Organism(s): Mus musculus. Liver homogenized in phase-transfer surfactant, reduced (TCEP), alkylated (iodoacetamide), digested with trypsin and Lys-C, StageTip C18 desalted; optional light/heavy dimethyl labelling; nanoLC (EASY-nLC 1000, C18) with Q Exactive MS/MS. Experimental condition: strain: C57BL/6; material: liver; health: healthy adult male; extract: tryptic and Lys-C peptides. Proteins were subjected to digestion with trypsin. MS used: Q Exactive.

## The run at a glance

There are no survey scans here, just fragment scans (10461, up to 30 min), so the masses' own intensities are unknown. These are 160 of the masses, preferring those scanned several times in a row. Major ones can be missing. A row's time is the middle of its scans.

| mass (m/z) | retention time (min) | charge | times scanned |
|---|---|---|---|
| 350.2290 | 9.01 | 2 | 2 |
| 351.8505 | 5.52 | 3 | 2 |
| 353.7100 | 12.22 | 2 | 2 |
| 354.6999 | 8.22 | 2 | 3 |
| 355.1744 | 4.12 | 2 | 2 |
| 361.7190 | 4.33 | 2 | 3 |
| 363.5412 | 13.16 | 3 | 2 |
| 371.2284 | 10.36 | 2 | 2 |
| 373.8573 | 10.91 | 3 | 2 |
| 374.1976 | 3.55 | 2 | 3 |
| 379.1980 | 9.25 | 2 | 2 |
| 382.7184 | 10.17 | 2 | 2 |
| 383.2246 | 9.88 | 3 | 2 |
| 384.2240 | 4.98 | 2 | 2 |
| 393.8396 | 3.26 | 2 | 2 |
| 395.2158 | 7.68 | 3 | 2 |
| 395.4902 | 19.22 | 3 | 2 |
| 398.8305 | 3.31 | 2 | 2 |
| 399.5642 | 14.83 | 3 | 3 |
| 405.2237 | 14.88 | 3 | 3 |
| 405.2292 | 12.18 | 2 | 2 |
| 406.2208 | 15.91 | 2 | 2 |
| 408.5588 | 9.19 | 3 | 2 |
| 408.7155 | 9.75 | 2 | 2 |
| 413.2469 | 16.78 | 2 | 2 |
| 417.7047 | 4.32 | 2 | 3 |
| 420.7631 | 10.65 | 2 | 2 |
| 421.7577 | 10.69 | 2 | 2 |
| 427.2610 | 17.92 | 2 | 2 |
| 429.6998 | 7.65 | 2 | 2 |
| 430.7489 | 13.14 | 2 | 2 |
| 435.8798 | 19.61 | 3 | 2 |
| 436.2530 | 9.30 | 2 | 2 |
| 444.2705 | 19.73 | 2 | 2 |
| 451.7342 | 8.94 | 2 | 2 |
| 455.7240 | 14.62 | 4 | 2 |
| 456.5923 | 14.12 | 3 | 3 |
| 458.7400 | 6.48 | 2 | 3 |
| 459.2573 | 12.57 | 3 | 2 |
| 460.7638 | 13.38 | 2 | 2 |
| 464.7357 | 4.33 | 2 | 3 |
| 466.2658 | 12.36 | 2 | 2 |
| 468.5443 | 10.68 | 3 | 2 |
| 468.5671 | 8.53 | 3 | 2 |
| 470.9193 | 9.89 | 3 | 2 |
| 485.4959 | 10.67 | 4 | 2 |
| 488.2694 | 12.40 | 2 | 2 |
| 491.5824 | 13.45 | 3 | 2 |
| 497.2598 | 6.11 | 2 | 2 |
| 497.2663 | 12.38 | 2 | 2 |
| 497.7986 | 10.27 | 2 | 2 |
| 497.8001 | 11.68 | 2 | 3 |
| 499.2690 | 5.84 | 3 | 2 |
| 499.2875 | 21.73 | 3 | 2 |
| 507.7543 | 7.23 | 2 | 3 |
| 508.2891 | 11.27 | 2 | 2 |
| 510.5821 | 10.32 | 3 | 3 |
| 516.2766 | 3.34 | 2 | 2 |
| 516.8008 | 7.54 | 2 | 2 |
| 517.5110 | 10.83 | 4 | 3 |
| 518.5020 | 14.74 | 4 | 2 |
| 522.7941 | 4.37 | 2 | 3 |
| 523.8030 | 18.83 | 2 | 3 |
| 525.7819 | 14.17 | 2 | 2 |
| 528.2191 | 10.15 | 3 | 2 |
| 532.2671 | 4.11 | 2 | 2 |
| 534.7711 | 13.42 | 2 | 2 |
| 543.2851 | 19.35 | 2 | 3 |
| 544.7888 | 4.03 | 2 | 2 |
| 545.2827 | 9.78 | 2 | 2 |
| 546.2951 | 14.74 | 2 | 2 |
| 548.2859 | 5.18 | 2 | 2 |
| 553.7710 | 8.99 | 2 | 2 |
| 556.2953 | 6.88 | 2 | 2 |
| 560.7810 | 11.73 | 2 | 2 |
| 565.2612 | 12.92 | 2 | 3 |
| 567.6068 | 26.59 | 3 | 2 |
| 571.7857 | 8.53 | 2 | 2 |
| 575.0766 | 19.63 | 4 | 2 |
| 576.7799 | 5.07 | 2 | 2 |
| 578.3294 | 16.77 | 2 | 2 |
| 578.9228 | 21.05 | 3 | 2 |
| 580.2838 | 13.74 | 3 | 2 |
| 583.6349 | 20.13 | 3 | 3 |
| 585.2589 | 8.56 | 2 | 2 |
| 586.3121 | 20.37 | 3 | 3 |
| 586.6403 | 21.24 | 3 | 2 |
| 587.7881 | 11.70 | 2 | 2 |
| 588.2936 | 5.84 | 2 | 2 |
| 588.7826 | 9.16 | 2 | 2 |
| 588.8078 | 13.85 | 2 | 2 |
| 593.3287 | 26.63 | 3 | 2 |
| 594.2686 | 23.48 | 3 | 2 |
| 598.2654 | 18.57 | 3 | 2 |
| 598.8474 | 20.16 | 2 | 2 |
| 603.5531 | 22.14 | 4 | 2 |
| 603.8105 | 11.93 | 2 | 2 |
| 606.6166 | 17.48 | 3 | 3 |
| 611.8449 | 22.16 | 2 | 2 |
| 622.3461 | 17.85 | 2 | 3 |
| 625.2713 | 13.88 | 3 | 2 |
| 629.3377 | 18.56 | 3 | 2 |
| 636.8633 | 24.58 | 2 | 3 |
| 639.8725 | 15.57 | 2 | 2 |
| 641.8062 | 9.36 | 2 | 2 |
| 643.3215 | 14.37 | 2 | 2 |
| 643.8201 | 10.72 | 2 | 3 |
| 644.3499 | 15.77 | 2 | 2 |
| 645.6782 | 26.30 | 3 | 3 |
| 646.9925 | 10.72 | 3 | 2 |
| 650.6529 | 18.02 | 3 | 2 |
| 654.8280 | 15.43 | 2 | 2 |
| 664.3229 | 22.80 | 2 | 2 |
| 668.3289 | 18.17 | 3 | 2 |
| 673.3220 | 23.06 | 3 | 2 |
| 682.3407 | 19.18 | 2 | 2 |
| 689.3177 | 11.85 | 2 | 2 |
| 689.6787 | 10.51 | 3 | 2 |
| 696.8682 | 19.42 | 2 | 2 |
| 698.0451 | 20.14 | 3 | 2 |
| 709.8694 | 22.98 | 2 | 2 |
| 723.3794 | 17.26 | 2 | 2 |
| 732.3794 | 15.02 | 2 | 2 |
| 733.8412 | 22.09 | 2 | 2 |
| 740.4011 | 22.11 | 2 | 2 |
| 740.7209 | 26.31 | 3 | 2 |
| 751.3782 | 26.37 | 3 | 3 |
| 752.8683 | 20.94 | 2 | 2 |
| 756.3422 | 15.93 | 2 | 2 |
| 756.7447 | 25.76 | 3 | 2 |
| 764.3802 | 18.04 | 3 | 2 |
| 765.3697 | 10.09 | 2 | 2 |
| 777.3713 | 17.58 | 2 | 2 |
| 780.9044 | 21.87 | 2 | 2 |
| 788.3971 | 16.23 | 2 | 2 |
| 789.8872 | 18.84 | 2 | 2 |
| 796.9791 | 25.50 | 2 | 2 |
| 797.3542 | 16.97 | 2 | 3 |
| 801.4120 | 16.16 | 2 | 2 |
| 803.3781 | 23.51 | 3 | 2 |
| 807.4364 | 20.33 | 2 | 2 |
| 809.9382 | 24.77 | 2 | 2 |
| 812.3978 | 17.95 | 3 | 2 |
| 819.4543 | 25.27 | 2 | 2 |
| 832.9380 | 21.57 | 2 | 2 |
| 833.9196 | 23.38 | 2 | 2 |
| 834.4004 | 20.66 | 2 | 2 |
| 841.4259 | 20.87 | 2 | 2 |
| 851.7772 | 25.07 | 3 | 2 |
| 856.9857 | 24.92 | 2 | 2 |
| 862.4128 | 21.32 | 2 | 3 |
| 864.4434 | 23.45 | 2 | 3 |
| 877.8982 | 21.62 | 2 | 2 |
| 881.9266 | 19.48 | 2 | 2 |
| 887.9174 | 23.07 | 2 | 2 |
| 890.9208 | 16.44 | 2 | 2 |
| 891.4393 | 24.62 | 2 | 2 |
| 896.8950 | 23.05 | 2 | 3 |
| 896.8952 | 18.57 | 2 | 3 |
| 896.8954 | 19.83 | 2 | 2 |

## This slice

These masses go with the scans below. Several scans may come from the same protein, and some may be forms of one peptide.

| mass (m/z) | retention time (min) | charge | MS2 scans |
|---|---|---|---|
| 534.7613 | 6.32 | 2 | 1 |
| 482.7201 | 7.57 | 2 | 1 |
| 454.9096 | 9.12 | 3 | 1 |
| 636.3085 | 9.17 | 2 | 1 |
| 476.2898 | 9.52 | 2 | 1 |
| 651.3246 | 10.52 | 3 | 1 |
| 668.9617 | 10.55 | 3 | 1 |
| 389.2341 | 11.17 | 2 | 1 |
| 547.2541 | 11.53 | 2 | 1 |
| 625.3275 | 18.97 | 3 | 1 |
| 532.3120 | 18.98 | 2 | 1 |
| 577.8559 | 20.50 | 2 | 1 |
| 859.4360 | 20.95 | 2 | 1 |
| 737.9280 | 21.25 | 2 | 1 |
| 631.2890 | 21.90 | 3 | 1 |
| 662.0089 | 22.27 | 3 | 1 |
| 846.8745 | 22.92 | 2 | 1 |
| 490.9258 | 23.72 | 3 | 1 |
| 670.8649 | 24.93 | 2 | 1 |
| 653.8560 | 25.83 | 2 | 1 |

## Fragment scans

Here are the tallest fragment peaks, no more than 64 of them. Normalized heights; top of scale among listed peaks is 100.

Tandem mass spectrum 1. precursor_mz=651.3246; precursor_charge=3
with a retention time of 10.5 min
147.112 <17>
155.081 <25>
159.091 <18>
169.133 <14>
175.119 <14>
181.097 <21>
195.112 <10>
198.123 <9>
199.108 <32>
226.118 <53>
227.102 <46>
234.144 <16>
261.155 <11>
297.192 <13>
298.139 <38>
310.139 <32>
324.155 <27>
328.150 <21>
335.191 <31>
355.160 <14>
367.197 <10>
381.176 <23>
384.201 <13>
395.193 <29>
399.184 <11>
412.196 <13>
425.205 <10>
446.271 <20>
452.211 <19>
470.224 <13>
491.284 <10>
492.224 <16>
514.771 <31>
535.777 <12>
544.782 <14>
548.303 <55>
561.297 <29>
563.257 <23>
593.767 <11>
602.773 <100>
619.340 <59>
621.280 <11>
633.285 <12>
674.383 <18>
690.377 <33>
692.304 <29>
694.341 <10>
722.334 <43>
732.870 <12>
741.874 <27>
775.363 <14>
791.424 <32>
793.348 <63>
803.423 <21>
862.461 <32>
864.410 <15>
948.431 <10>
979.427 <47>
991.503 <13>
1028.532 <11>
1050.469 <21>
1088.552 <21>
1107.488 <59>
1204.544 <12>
Shortlist:
#1 AAPTEPPEAPEATAAGGVTSK [99%]
Fragment ions: y1 147.11 | y2 234.14 | y3 335.19 | y5 491.28 | y6 548.30 | y7 619.34 | y8 690.38 | y9 791.42 | y10 862.46 | y11 991.50 | y12 1088.55 | y12^2 544.78 | y16^2 741.87 | b5 470.22 | b9 864.41 | y12-18^2 535.78 | y16-18^2 732.87 | b5-18 452.21 | b8-18 775.36 | internal PEA 298.14 | internal PTE-18 310.14 | internal EPP 324.16 | internal PTE 328.15 | internal PPEA 395.19 | internal APTE 399.18 | internal PTEP 425.21
Apparently also in the isolation window: VPGAWTEAC(+57.02)GQK [z=2] - y4 492.22 | y5 563.26 | y6 692.30 | y7 793.35 | y8 979.43 | y9 1050.47 | y10 1107.49 | y11 1204.54

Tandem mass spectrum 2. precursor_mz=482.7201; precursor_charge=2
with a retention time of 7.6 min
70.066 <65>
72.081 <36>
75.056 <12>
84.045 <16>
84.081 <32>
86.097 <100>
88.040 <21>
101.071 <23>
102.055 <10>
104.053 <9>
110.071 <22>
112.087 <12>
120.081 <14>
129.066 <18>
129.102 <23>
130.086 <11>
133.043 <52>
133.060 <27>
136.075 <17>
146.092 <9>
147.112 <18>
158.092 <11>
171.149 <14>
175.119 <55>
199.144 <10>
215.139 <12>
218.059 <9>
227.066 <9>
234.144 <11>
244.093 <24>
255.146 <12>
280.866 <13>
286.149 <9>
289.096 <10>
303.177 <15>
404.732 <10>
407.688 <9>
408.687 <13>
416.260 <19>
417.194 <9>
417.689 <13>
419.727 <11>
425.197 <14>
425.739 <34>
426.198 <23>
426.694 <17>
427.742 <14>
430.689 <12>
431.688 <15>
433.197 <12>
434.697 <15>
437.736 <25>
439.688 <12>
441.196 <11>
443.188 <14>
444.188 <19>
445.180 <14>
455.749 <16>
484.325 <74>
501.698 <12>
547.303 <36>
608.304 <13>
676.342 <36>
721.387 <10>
Shortlist:
#1 AGC(+57.02)EMLQR [99%]
Fragment ions: y1 175.12 | y2 303.18 | y3 416.26 | y4 547.30 | y5 676.34 | b2 129.07 | b3 289.10 | y1-17 158.09 | y2-17 286.15 | a2 101.07 | imm E-18 84.05 | imm L/I 86.10 | imm E 102.06 | imm M 104.05 | imm R-17 112.09 | imm C(cam) 133.04

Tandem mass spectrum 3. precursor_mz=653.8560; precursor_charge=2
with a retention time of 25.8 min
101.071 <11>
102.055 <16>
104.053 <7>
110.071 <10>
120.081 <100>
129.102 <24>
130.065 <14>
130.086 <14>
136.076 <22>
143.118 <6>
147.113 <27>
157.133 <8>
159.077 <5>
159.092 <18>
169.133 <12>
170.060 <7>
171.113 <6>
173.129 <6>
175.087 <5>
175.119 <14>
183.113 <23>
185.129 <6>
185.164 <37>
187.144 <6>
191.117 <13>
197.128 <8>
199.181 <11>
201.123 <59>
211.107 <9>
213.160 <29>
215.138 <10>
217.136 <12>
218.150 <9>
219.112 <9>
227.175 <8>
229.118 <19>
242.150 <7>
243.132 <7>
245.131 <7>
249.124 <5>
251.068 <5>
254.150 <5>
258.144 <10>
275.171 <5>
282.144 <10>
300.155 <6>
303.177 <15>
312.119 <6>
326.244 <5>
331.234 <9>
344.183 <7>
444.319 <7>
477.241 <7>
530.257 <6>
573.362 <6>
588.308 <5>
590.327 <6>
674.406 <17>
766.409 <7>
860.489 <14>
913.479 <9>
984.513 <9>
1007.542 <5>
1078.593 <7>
Shortlist:
#1 EVAFWTELLAK [99%]
Fragment ions: y1 147.11 | y2 218.15 | y3 331.23 | y4 444.32 | y5 573.36 | y6 674.41 | y7 860.49 | y9 1078.59 | b2 229.12 | b3 300.16 | y1-18 129.10 | y1-17 130.09 | b2-18 211.11 | b3-18 282.14 | a1 102.06 | a2 201.12 | internal VA-28 143.12 | internal LA-28 157.13 | internal VA 171.11 | internal LA 185.13 | internal AF-28 191.12 | internal LL-28 199.18 | internal EL-28 215.14 | internal AF 219.11 | internal LL 227.18 | internal EL 243.13 | internal TEL 344.18 | internal WTEL 530.26 | imm F 120.08 | imm W 159.09

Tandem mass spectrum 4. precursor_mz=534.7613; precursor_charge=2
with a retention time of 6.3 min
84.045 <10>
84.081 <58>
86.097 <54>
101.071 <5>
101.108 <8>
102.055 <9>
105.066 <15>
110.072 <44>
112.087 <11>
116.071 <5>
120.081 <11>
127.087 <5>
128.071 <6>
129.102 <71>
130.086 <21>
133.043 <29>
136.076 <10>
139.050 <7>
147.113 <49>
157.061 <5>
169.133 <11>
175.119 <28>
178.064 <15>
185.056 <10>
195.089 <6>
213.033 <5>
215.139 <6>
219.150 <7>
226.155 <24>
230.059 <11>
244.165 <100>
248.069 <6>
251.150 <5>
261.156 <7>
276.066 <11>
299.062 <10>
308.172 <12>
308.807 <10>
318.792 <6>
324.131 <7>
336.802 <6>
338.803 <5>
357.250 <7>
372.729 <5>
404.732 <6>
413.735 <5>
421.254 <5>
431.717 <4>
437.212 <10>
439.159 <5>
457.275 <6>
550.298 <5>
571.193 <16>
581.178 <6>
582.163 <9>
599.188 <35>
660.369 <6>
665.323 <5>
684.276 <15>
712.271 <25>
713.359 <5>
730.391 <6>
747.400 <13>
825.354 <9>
Shortlist:
#1 C(+57.02)DEGHIIPK [98%]
Fragment ions: y1 147.11 | y2 244.17 | y3 357.25 | b2 276.07 | b5 599.19 | b6 712.27 | b7 825.35 | y1-18 129.10 | y1-17 130.09 | y2-18 226.16 | b5-18 581.18 | a1 133.04 | a2 248.07 | a5 571.19 | a6 684.28 | internal GH 195.09 | internal HI 251.15 | internal GHI 308.17 | internal EGH 324.13 | internal GHII 421.25 | internal EGHI 437.21 | internal DEGH 439.16 | imm E-18 84.05 | imm K-17 84.08 | imm L/I 86.10 | imm K 101.11 | imm E 102.06 | imm H 110.07

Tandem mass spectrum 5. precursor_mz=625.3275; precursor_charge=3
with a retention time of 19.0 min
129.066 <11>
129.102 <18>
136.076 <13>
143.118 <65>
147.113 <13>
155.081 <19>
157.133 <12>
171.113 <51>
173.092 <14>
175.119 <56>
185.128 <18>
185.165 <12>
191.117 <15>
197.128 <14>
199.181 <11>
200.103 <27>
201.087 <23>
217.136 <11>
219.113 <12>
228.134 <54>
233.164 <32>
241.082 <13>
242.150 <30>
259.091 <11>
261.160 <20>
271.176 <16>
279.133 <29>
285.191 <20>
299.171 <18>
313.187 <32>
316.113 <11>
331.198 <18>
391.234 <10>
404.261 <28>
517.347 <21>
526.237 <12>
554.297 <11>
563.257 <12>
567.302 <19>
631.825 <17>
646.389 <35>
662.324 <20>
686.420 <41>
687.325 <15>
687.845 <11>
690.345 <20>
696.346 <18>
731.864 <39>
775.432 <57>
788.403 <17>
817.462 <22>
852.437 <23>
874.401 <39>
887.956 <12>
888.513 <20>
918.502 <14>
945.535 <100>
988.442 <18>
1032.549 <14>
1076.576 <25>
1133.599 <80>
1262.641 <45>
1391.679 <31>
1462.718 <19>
Shortlist:
#1 VAGALAEEGMGLEEITKR [99%]
Fragment ions: y1 175.12 | y3 404.26 | y4 517.35 | y5 646.39 | y6 775.43 | y7 888.51 | y8 945.54 | y9 1076.58 | y10 1133.60 | y10^2 567.30 | y11 1262.64 | y11^2 631.83 | y12 1391.68 | y12^2 696.35 | y13 1462.72 | y13^2 731.86 | y14^2 788.40 | y16^2 852.44 | y17^2 887.96 | b2 171.11 | b3 228.13 | b4 299.17 | a2 143.12 | a4 271.18 | internal AG 129.07 | internal AL-28 157.13 | internal AE-28 173.09 | internal AL 185.13 | internal AGA 200.10 | internal AE 201.09 | internal EE-18 241.08 | internal GAL 242.15 | internal EE 259.09 | internal AGAL 313.19 | internal EEG 316.11
Apparently also in the isolation window: FANTMGLVIER [z=2] - b2 219.11 | y6 686.42 | y7 817.46 | y8 918.50 | y9 1032.55

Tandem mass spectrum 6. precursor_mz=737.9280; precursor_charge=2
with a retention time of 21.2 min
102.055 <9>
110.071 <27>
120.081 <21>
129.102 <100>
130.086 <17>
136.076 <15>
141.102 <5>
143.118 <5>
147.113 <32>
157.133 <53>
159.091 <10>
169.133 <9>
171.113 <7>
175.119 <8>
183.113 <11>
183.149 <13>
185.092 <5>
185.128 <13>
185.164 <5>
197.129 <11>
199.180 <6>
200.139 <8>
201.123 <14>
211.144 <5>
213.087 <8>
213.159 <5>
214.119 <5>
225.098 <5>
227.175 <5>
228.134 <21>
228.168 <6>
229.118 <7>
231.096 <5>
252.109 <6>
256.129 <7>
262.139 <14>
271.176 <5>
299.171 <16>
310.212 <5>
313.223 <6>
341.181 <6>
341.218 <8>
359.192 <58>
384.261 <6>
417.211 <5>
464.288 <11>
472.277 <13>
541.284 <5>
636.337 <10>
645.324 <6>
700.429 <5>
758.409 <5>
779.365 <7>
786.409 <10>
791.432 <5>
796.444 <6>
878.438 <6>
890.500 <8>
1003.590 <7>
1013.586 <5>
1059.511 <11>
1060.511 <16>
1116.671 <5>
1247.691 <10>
Shortlist:
#1 KVSFTVEVLLPDK [99%]
Fragment ions: y1 147.11 | y2 262.14 | y3 359.19 | y4 472.28 | y9 1013.59 | y11 1247.69 | b2 228.17 | b7 791.43 | b8 890.50 | b9 1003.59 | b10 1116.67 | y1-18 129.10 | y1-17 130.09 | y3-18 341.18 | y7-17 796.44 | b2-17 211.14 | imm E 102.06 | imm F 120.08

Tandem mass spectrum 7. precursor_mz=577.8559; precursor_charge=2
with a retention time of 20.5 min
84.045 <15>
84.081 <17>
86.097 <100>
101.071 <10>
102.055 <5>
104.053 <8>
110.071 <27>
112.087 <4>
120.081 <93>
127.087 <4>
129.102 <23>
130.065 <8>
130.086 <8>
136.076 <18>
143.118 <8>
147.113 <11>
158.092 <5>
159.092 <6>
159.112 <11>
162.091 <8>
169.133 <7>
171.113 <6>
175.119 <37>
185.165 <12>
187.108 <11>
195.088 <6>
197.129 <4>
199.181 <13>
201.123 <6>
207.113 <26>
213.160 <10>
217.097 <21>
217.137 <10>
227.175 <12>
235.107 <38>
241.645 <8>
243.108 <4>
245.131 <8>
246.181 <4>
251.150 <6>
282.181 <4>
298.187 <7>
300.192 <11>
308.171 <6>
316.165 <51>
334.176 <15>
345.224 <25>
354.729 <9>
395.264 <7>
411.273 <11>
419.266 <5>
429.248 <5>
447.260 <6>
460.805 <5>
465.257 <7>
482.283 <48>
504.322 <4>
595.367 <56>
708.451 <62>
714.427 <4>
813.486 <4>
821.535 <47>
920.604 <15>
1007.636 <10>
Shortlist:
#1 FSVLLLHGIR [99%]
Fragment ions: y1 175.12 | y3 345.22 | y4 482.28 | y5 595.37 | y5^2 298.19 | y6 708.45 | y6^2 354.73 | y7 821.54 | y7^2 411.27 | y8 920.60 | y8^2 460.81 | y9 1007.64 | y9^2 504.32 | b2 235.11 | b3 334.18 | b4 447.26 | y1-17 158.09 | y4-17 465.26 | b2-18 217.10 | b3-18 316.17 | b4-18 429.25 | a2 207.11 | a4 419.27 | internal GI-28 143.12 | internal SV-28 159.11 | internal GI 171.11 | internal VL-28 185.17 | internal SV 187.11 | internal HG 195.09 | internal LL-28 199.18 | internal VL 213.16 | internal LL 227.18 | internal LH 251.15 | internal SVL-18 282.18 | internal SVL 300.19 | internal LHG 308.17 | imm L/I 86.10 | imm H 110.07 | imm R-17 112.09 | imm F 120.08

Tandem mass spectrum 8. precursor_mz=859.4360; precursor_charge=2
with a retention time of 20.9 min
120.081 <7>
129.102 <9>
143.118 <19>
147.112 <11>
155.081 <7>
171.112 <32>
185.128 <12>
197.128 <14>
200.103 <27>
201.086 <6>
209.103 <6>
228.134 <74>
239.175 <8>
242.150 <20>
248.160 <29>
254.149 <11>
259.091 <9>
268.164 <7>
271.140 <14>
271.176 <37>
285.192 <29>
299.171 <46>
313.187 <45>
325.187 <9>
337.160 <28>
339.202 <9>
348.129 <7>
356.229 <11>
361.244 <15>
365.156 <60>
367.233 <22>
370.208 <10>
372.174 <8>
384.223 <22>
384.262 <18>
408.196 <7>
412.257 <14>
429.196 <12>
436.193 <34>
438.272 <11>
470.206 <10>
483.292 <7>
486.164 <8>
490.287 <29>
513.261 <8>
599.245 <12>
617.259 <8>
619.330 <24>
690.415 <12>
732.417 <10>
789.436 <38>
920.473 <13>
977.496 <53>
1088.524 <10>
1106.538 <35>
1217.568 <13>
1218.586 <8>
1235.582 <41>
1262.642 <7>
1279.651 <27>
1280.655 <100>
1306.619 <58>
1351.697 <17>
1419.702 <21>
Relative to scan 5, this peptide measures about 156.10 Da lighter. Recurring here: that scan's b2, b3 and b4. Moved by the same mass: that scan's y3 to 248.16 (y2 here), y4 to 361.24 (y3 here), y5 to 490.29 (y4 here), y6 to 619.33 (y5 here), y7 to 732.42 (y6 here).
Shortlist:
#1 VAGALAEEGMGLEEITK [99%]
Fragment ions: y1 147.11 | y2 248.16 | y3 361.24 | y4 490.29 | y5 619.33 | y6 732.42 | y7 789.44 | y8 920.47 | y9 977.50 | y10 1106.54 | y11 1235.58 | y12 1306.62 | y13 1419.70 | b2 171.11 | b3 228.13 | b4 299.17 | b5 412.26 | b6 483.29 | y1-18 129.10 | y10-18 1088.52 | y11-18 1217.57 | a2 143.12 | a4 271.18 | a5 384.26 | internal AL 185.13 | internal AGA 200.10 | internal AE 201.09 | internal GAL 242.15 | internal EE 259.09 | internal AGAL 313.19 | internal LEE 372.17 | internal GLEE 429.20

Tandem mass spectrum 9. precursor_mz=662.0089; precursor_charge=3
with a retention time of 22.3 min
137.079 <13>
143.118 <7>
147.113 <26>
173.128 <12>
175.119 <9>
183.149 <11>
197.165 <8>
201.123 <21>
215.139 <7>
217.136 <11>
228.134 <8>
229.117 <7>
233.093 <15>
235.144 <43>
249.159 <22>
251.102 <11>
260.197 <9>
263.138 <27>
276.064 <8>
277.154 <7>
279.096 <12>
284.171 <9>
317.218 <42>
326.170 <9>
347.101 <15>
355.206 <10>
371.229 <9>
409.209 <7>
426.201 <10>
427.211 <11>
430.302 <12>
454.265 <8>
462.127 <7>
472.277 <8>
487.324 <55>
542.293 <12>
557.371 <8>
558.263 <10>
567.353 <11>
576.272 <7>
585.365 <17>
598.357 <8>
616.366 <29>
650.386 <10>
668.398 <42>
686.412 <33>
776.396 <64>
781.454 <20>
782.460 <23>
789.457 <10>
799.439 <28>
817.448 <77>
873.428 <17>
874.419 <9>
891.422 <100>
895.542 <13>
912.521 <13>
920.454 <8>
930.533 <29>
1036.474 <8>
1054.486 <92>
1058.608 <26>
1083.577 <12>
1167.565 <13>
Shortlist:
#1 KIETITMIYDC(+57.02)EGLGLK [99%]
Fragment ions: y1 147.11 | y2 260.20 | y3 317.22 | y4 430.30 | y5 487.32 | y6 616.37 | y7 776.40 | y8 891.42 | y9 1054.49 | y10 1167.57 | b3 371.23 | b4 472.28 | b5 585.37 | b6 686.41 | b7 817.45 | b8 930.53 | y6-18 598.36 | y9-18 1036.47 | b4-18 454.27 | b5-18 567.35 | b6-18 668.40 | b7-18 799.44 | b8-18 912.52 | a7 789.46 | internal TI 215.14 | internal GLG 228.13 | internal TM 233.09 | internal IY-28 249.16 | internal YD-28 251.10 | internal DC(+57.02) 276.06 | internal IY 277.15 | internal YD 279.10 | internal C(+57.02)EG 347.10 | internal DC(+57.02)EG 462.13

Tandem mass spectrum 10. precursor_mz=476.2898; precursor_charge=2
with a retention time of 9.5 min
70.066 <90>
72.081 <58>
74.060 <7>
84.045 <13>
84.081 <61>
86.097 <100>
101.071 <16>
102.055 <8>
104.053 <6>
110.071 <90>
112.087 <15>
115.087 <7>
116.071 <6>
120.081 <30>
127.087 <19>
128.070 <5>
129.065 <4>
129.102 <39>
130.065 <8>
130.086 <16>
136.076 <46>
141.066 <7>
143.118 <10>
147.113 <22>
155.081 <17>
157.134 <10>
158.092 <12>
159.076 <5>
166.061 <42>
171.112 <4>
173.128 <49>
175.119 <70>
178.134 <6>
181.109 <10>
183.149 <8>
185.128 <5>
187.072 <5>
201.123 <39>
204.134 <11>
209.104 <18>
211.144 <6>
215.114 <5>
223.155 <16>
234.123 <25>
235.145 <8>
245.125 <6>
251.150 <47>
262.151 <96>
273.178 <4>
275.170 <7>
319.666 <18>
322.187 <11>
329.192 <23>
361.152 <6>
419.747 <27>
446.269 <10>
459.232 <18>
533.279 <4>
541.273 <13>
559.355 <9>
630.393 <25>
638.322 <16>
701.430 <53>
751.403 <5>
Shortlist:
#1 IHAALASLR [99%]
Fragment ions: y1 175.12 | y4 446.27 | y5 559.36 | y6 630.39 | y7 701.43 | y8^2 419.75 | b2 251.15 | b3 322.19 | y1-17 158.09 | a2 223.16 | imm L/I 86.10 | imm H 110.07 | imm R-17 112.09

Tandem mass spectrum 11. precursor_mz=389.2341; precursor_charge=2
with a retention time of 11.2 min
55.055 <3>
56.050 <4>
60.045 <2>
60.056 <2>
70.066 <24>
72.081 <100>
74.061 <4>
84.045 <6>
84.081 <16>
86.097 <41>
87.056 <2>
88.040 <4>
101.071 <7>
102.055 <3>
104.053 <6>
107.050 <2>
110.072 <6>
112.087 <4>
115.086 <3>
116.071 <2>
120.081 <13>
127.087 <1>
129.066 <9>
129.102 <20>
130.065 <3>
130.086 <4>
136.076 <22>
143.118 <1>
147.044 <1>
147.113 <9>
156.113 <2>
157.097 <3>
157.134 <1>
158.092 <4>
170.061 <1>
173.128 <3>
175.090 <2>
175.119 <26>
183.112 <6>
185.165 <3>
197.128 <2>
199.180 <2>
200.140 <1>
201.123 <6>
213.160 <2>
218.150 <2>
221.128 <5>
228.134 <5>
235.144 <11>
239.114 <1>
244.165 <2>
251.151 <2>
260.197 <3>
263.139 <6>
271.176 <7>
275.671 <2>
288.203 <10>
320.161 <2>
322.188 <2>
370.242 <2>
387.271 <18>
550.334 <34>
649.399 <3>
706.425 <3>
Shortlist:
#1 AGVYVLR [99%]
Fragment ions: y1 175.12 | y2 288.20 | y3 387.27 | y4 550.33 | y4^2 275.67 | y5 649.40 | y6 706.43 | b2 129.07 | b3 228.13 | y1-17 158.09 | y2-17 271.18 | y3-17 370.24 | a2 101.07 | a3 200.14 | internal GV-28 129.10 | internal GV 157.10 | internal VL-28 185.17 | internal VL 213.16 | internal VY-28 235.14 | internal VY 263.14 | internal GVY 320.16 | imm V 72.08 | imm L/I 86.10 | imm R-17 112.09 | imm Y 136.08

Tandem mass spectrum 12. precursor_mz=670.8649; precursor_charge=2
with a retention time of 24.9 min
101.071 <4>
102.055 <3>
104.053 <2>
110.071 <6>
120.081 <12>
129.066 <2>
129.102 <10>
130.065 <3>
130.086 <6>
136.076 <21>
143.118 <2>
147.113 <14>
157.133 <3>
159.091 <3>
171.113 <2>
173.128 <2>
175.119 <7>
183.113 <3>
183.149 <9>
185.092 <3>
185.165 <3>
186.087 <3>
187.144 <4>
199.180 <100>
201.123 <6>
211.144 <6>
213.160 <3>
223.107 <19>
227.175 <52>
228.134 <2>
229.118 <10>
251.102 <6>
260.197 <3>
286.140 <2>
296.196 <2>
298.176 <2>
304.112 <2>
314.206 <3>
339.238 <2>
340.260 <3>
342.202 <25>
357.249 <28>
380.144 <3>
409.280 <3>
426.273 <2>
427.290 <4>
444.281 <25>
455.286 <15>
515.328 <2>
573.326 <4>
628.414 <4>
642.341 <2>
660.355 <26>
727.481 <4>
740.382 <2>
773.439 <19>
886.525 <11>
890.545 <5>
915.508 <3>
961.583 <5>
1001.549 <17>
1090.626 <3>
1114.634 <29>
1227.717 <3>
Shortlist:
#1 SYEAYVLNIIR [90%]
Fragment ions: y1 175.12 | y4 515.33 | y5 628.41 | y6 727.48 | y7 890.55 | y8 961.58 | y9 1090.63 | b2 251.10 | b3 380.14 | a2 223.11 | imm E 102.06 | imm Y 136.08

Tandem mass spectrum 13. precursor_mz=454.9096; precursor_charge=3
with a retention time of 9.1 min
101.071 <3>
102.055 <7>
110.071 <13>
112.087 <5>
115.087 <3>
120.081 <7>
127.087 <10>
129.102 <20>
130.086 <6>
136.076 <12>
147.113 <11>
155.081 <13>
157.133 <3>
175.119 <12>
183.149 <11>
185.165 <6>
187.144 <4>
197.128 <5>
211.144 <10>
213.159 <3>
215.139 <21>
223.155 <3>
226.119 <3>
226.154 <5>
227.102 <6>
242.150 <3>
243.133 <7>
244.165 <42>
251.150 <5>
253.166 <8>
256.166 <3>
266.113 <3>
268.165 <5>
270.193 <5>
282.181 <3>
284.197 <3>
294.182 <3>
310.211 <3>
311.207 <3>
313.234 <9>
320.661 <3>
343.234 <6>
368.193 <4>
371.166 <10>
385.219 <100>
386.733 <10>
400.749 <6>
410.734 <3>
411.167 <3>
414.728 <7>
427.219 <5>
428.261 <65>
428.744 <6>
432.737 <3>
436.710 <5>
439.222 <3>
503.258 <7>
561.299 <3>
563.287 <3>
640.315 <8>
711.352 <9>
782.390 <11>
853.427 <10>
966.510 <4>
Shortlist:
#1 LEGPLAAAHSSGPR [99%]
Fragment ions: y1 175.12 | y5 503.26 | y6 640.32 | y6^2 320.66 | y7 711.35 | y8 782.39 | y9 853.43 | y9^2 427.22 | y10 966.51 | b2 243.13 | a2 215.14 | imm E 102.06 | imm H 110.07 | imm R-17 112.09

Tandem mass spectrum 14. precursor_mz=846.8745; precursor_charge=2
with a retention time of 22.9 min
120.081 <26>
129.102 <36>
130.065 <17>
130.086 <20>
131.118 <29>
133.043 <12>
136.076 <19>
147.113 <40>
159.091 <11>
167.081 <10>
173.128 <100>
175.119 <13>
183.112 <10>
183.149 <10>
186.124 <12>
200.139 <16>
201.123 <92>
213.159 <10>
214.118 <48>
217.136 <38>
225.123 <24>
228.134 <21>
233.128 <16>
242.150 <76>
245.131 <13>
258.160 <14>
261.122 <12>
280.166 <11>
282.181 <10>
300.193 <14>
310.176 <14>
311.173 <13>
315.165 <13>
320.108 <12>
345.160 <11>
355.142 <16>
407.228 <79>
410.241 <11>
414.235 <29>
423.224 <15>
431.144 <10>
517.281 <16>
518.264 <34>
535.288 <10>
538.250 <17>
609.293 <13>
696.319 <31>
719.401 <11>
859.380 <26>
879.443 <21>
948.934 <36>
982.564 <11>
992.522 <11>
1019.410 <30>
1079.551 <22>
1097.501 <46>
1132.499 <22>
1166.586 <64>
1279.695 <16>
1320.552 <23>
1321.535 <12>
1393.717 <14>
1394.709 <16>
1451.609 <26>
Shortlist:
#1 IQMGMLC(+57.02)YSADFEK [99%]
Fragment ions: y1 147.11 | y3 423.22 | y4 538.25 | y5 609.29 | y6 696.32 | y7 859.38 | y8 1019.41 | y9 1132.50 | y11 1320.55 | y12 1451.61 | b2 242.15 | y1-18 129.10 | y1-17 130.09 | b2-17 225.12 | internal MGM 320.11 | imm F 120.08 | imm C(cam) 133.04 | imm Y 136.08
Apparently also in the isolation window: TVVNISSLC(+57.02)ALQPYK [z=2] - b2 201.12 | b3 300.19 | y2 310.18 | y3 407.23 | b4 414.24 | y4 535.29 | y7 879.44 | y8 992.52 | y9 1079.55 | y10 1166.59 | y12 1393.72

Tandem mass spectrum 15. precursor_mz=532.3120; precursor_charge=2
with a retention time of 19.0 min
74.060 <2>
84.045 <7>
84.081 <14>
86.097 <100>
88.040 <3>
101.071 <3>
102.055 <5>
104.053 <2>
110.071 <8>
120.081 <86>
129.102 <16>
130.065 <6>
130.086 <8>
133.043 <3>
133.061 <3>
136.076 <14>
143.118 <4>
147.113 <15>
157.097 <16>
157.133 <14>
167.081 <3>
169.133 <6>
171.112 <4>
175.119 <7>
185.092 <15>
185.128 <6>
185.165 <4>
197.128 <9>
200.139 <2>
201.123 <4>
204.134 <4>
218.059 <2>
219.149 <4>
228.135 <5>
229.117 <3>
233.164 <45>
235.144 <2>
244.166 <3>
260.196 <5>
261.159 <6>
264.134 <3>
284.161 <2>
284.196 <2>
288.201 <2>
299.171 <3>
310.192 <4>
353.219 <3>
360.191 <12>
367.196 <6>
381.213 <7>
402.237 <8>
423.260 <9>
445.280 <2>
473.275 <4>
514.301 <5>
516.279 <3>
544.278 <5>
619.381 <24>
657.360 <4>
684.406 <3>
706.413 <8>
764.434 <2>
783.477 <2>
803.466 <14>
Shortlist:
#1 FLPSPVYLK [99%]
Fragment ions: y1 147.11 | y2 260.20 | y3 423.26 | y5 619.38 | y5^2 310.19 | y6 706.41 | y7 803.47 | y7^2 402.24 | b2 261.16 | y1-18 129.10 | y1-17 130.09 | a2 233.16 | internal PS-28 157.10 | internal PS-18 167.08 | internal PV-28 169.13 | internal PS 185.09 | internal PV 197.13 | internal SPV 284.16 | internal PVY 360.19 | internal PSPV 381.21 | internal PVYL 473.28 | internal PSPVY 544.28 | internal PSPVYL 657.36 | imm K-17 84.08 | imm L/I 86.10 | imm F 120.08 | imm Y 136.08

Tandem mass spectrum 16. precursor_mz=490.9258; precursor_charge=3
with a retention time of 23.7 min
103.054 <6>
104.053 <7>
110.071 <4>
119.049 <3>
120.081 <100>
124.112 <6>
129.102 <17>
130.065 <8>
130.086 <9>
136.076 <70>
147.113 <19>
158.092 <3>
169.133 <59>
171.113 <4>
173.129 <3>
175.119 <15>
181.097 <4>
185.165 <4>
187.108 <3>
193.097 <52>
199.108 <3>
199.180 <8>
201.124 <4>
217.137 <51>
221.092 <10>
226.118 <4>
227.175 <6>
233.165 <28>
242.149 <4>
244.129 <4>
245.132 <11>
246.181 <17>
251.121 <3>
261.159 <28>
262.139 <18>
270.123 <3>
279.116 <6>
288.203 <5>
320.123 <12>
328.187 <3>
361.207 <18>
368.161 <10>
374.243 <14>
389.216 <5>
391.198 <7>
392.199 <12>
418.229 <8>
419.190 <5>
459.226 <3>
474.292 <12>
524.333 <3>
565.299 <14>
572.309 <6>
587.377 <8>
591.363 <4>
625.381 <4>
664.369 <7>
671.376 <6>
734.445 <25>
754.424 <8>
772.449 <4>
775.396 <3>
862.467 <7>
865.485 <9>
Shortlist:
#1 GYFIQPTVFGDVK [99%]
Fragment ions: y1 147.11 | y2 246.18 | y3 361.21 | y4 418.23 | y5 565.30 | y6 664.37 | y8 862.47 | b2 221.09 | b3 368.16 | y1-18 129.10 | y1-17 130.09 | a2 193.10 | internal PT-28 171.11 | internal TV-28 173.13 | internal PT-18 181.10 | internal PT 199.11 | internal TV 201.12 | internal QP 226.12 | internal FI-28 233.17 | internal IQ 242.15 | internal FI 261.16 | internal FGD 320.12 | internal FIQ 389.22 | internal VFGD 419.19 | imm F 120.08 | imm Y 136.08

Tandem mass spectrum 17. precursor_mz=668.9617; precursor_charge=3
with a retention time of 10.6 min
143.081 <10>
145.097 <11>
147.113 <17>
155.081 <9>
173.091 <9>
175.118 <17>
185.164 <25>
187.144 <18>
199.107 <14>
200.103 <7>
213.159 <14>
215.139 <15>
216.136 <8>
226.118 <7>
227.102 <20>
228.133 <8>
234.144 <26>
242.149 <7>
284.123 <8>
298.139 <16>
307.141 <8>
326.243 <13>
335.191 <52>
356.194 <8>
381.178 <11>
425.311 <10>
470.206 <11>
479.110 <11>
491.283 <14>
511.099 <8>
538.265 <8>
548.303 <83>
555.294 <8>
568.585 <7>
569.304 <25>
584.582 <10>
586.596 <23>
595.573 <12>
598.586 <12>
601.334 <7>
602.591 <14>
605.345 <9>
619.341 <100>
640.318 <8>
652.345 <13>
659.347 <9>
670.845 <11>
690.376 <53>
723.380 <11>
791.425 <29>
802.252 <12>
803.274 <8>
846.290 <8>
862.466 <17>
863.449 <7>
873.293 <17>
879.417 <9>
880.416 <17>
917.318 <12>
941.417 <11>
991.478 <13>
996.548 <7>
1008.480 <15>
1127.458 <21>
Relative to scan 1, this peptide measures about 52.91 Da heavier. The peaks in common include that scan's y2, y3, y5, y6, y7, y8, y9 and y10. Moved by the same mass: that scan's b9 to 917.32.
Shortlist:
#1 AAPTEPPEAPEATAAGGVTSK with an iron(III) ion in place of three protons (+52.911 Da) (unlocalised) [90%]
Fragment ions: y1 147.11 | y2 234.14 | y3 335.19 | y5 491.28 | y6 548.30 | y7 619.34 | y8 690.38 | y9 791.43 | y10 862.47 | b2 143.08 | b8 846.29 | b9 917.32 | y2-18 216.14 | y7-18 601.33 | internal AT-28 145.10 | internal AT-18 155.08 | internal AT 173.09 | internal PT 199.11 | internal AAG 200.10 | internal PE 227.10 | internal PEA 298.14

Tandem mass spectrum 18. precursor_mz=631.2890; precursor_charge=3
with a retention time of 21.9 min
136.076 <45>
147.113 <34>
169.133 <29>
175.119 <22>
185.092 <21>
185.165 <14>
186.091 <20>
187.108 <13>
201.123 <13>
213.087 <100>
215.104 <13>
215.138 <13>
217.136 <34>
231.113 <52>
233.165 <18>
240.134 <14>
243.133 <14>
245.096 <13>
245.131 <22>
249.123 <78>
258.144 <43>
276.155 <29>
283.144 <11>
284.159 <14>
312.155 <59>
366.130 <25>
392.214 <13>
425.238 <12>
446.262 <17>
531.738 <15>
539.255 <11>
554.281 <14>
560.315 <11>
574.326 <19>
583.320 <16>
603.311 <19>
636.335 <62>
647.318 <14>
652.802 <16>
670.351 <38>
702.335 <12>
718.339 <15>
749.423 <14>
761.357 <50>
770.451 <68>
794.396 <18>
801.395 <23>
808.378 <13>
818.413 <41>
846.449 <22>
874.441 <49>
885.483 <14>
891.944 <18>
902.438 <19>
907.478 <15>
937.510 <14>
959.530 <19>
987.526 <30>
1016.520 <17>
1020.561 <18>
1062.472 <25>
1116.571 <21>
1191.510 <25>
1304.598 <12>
Shortlist:
#1 EFPDVLEC(+57.02)TMSHAVEK [99%]
Fragment ions: y1 147.11 | y2 276.16 | y4 446.26 | y5 583.32 | y6 670.35 | y7 801.40 | y8 902.44 | y9 1062.47 | y9^2 531.74 | y10 1191.51 | y11 1304.60 | y11^2 652.80 | y12^2 702.34 | y14^2 808.38 | y14^3 539.26 | y2-18 258.14 | a2 249.12 | internal PDV 312.16 | internal PDVL 425.24 | internal PDVLE 554.28

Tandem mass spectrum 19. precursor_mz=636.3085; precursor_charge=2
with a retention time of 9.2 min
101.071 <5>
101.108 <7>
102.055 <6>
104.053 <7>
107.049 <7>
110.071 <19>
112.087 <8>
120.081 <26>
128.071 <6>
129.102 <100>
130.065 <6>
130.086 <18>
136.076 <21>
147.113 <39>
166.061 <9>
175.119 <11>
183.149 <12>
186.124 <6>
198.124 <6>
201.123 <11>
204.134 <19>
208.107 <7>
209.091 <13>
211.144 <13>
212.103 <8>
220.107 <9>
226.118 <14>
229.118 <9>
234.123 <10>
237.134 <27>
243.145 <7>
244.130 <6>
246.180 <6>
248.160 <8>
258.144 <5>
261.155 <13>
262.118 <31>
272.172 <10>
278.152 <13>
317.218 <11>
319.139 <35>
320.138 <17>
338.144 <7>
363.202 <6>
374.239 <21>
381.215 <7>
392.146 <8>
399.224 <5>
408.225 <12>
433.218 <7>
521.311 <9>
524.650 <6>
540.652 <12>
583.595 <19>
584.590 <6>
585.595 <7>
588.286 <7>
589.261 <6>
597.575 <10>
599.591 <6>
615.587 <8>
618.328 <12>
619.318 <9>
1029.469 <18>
Shortlist:
#1 KNPNTEFYMK [90%]
Fragment ions: y1 147.11 | y2 278.15 | y4 588.29 | y8 1029.47 | b2 243.15 | y1-18 129.10 | y1-17 130.09 | b2-17 226.12 | a1 101.11 | internal PNTEF 589.26 | imm E 102.06 | imm M 104.05 | imm F 120.08 | imm Y 136.08

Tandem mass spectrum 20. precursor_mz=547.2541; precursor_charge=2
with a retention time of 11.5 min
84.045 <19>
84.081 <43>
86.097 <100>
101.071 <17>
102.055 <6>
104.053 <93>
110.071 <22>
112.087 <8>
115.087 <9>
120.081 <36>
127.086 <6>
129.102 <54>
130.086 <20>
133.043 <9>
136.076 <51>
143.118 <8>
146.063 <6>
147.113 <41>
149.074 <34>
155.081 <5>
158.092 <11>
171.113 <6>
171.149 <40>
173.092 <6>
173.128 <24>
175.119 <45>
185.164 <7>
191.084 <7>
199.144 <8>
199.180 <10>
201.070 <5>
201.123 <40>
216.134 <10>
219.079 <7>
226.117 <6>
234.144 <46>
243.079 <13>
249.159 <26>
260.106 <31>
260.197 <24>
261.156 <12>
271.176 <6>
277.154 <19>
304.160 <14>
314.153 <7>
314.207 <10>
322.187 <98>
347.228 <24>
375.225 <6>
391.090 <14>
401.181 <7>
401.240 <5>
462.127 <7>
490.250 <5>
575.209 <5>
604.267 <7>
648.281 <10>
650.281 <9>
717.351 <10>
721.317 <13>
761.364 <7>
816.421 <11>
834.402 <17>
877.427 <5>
Shortlist:
#1 MQLAC(+57.02)DDLK [99%]
Fragment ions: y1 147.11 | y2 260.20 | y3 375.23 | y4 490.25 | y5 650.28 | y6 721.32 | y7 834.40 | b2 260.11 | y1-18 129.10 | y1-17 130.09 | b2-17 243.08 | internal C(+57.02)DD 391.09 | internal AC(+57.02)DD 462.13 | imm Q-17 84.05 | imm K-17 84.08 | imm L/I 86.10 | imm Q 101.07 | imm M 104.05 | imm C(cam) 133.04

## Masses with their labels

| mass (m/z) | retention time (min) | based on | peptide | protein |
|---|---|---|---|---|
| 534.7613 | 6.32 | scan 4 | C(+57.02)DEGHIIPK | Ivd |
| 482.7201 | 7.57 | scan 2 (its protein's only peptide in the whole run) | AGC(+57.02)EMLQR | Scrn2 (rests on one peptide) |
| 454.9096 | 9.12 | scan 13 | LEGPLAAAHSSGPR | Aspdh |
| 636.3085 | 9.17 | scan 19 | KNPNTEFYMK | Cyp2a5 (or a close relative) |
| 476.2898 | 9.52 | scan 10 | IHAALASLR | Ttc39c |
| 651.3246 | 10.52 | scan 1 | AAPTEPPEAPEATAAGGVTSK | Tkfc |
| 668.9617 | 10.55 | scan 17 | AAPTEPPEAPEATAAGGVTSK + an iron(III) ion in place of three protons (+52.911 Da) (site open) | Tkfc |
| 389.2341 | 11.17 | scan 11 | AGVYVLR | Sec14l4 |
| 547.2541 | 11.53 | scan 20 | MQLAC(+57.02)DDLK | Ttc39c |
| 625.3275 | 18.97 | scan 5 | VAGALAEEGMGLEEITKR | Tkfc |
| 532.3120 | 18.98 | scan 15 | FLPSPVYLK | Gstm6 |
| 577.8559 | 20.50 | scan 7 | FSVLLLHGIR | Abhd14b |
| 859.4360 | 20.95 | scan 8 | VAGALAEEGMGLEEITK | Tkfc |
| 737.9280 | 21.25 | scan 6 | KVSFTVEVLLPDK | Sec14l2 |
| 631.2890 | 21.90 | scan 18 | EFPDVLEC(+57.02)TMSHAVEK | Gclm |
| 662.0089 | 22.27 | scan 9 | KIETITMIYDC(+57.02)EGLGLK | Sec14l2 |
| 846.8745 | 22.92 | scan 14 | IQMGMLC(+57.02)YSADFEK | Gstm6 |
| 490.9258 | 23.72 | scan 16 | GYFIQPTVFGDVK | Aldh2 |
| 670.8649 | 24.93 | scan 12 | SYEAYVLNIIR | Atp1b1 |
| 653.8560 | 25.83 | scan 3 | EVAFWTELLAK | Ces1c (or a close relative) |

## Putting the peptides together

- Scans 1, 5, 8 and 17: 3 peptides of Triokinase/FMN cyclase (Tkfc, Q8VC30). These scans cover residues 163-180 and 352-372 of its 578 residues.
- Scans 6 and 9: 2 peptides of SEC14-like protein 2 (Sec14l2, Q99J08). These scans cover residues 145-161 and 376-388 of its 403 residues.
- Scans 10 and 20: 2 peptides of Tetratricopeptide repeat protein 39C (Ttc39c, Q8VE09). These scans cover residues 80-88 and 567-575 of its 580 residues.
- Scans 14 and 15: 2 peptides of Glutathione S-transferase Mu 6 (Gstm6, O35660). These scans cover residues 109-122 and 203-211 of its 218 residues.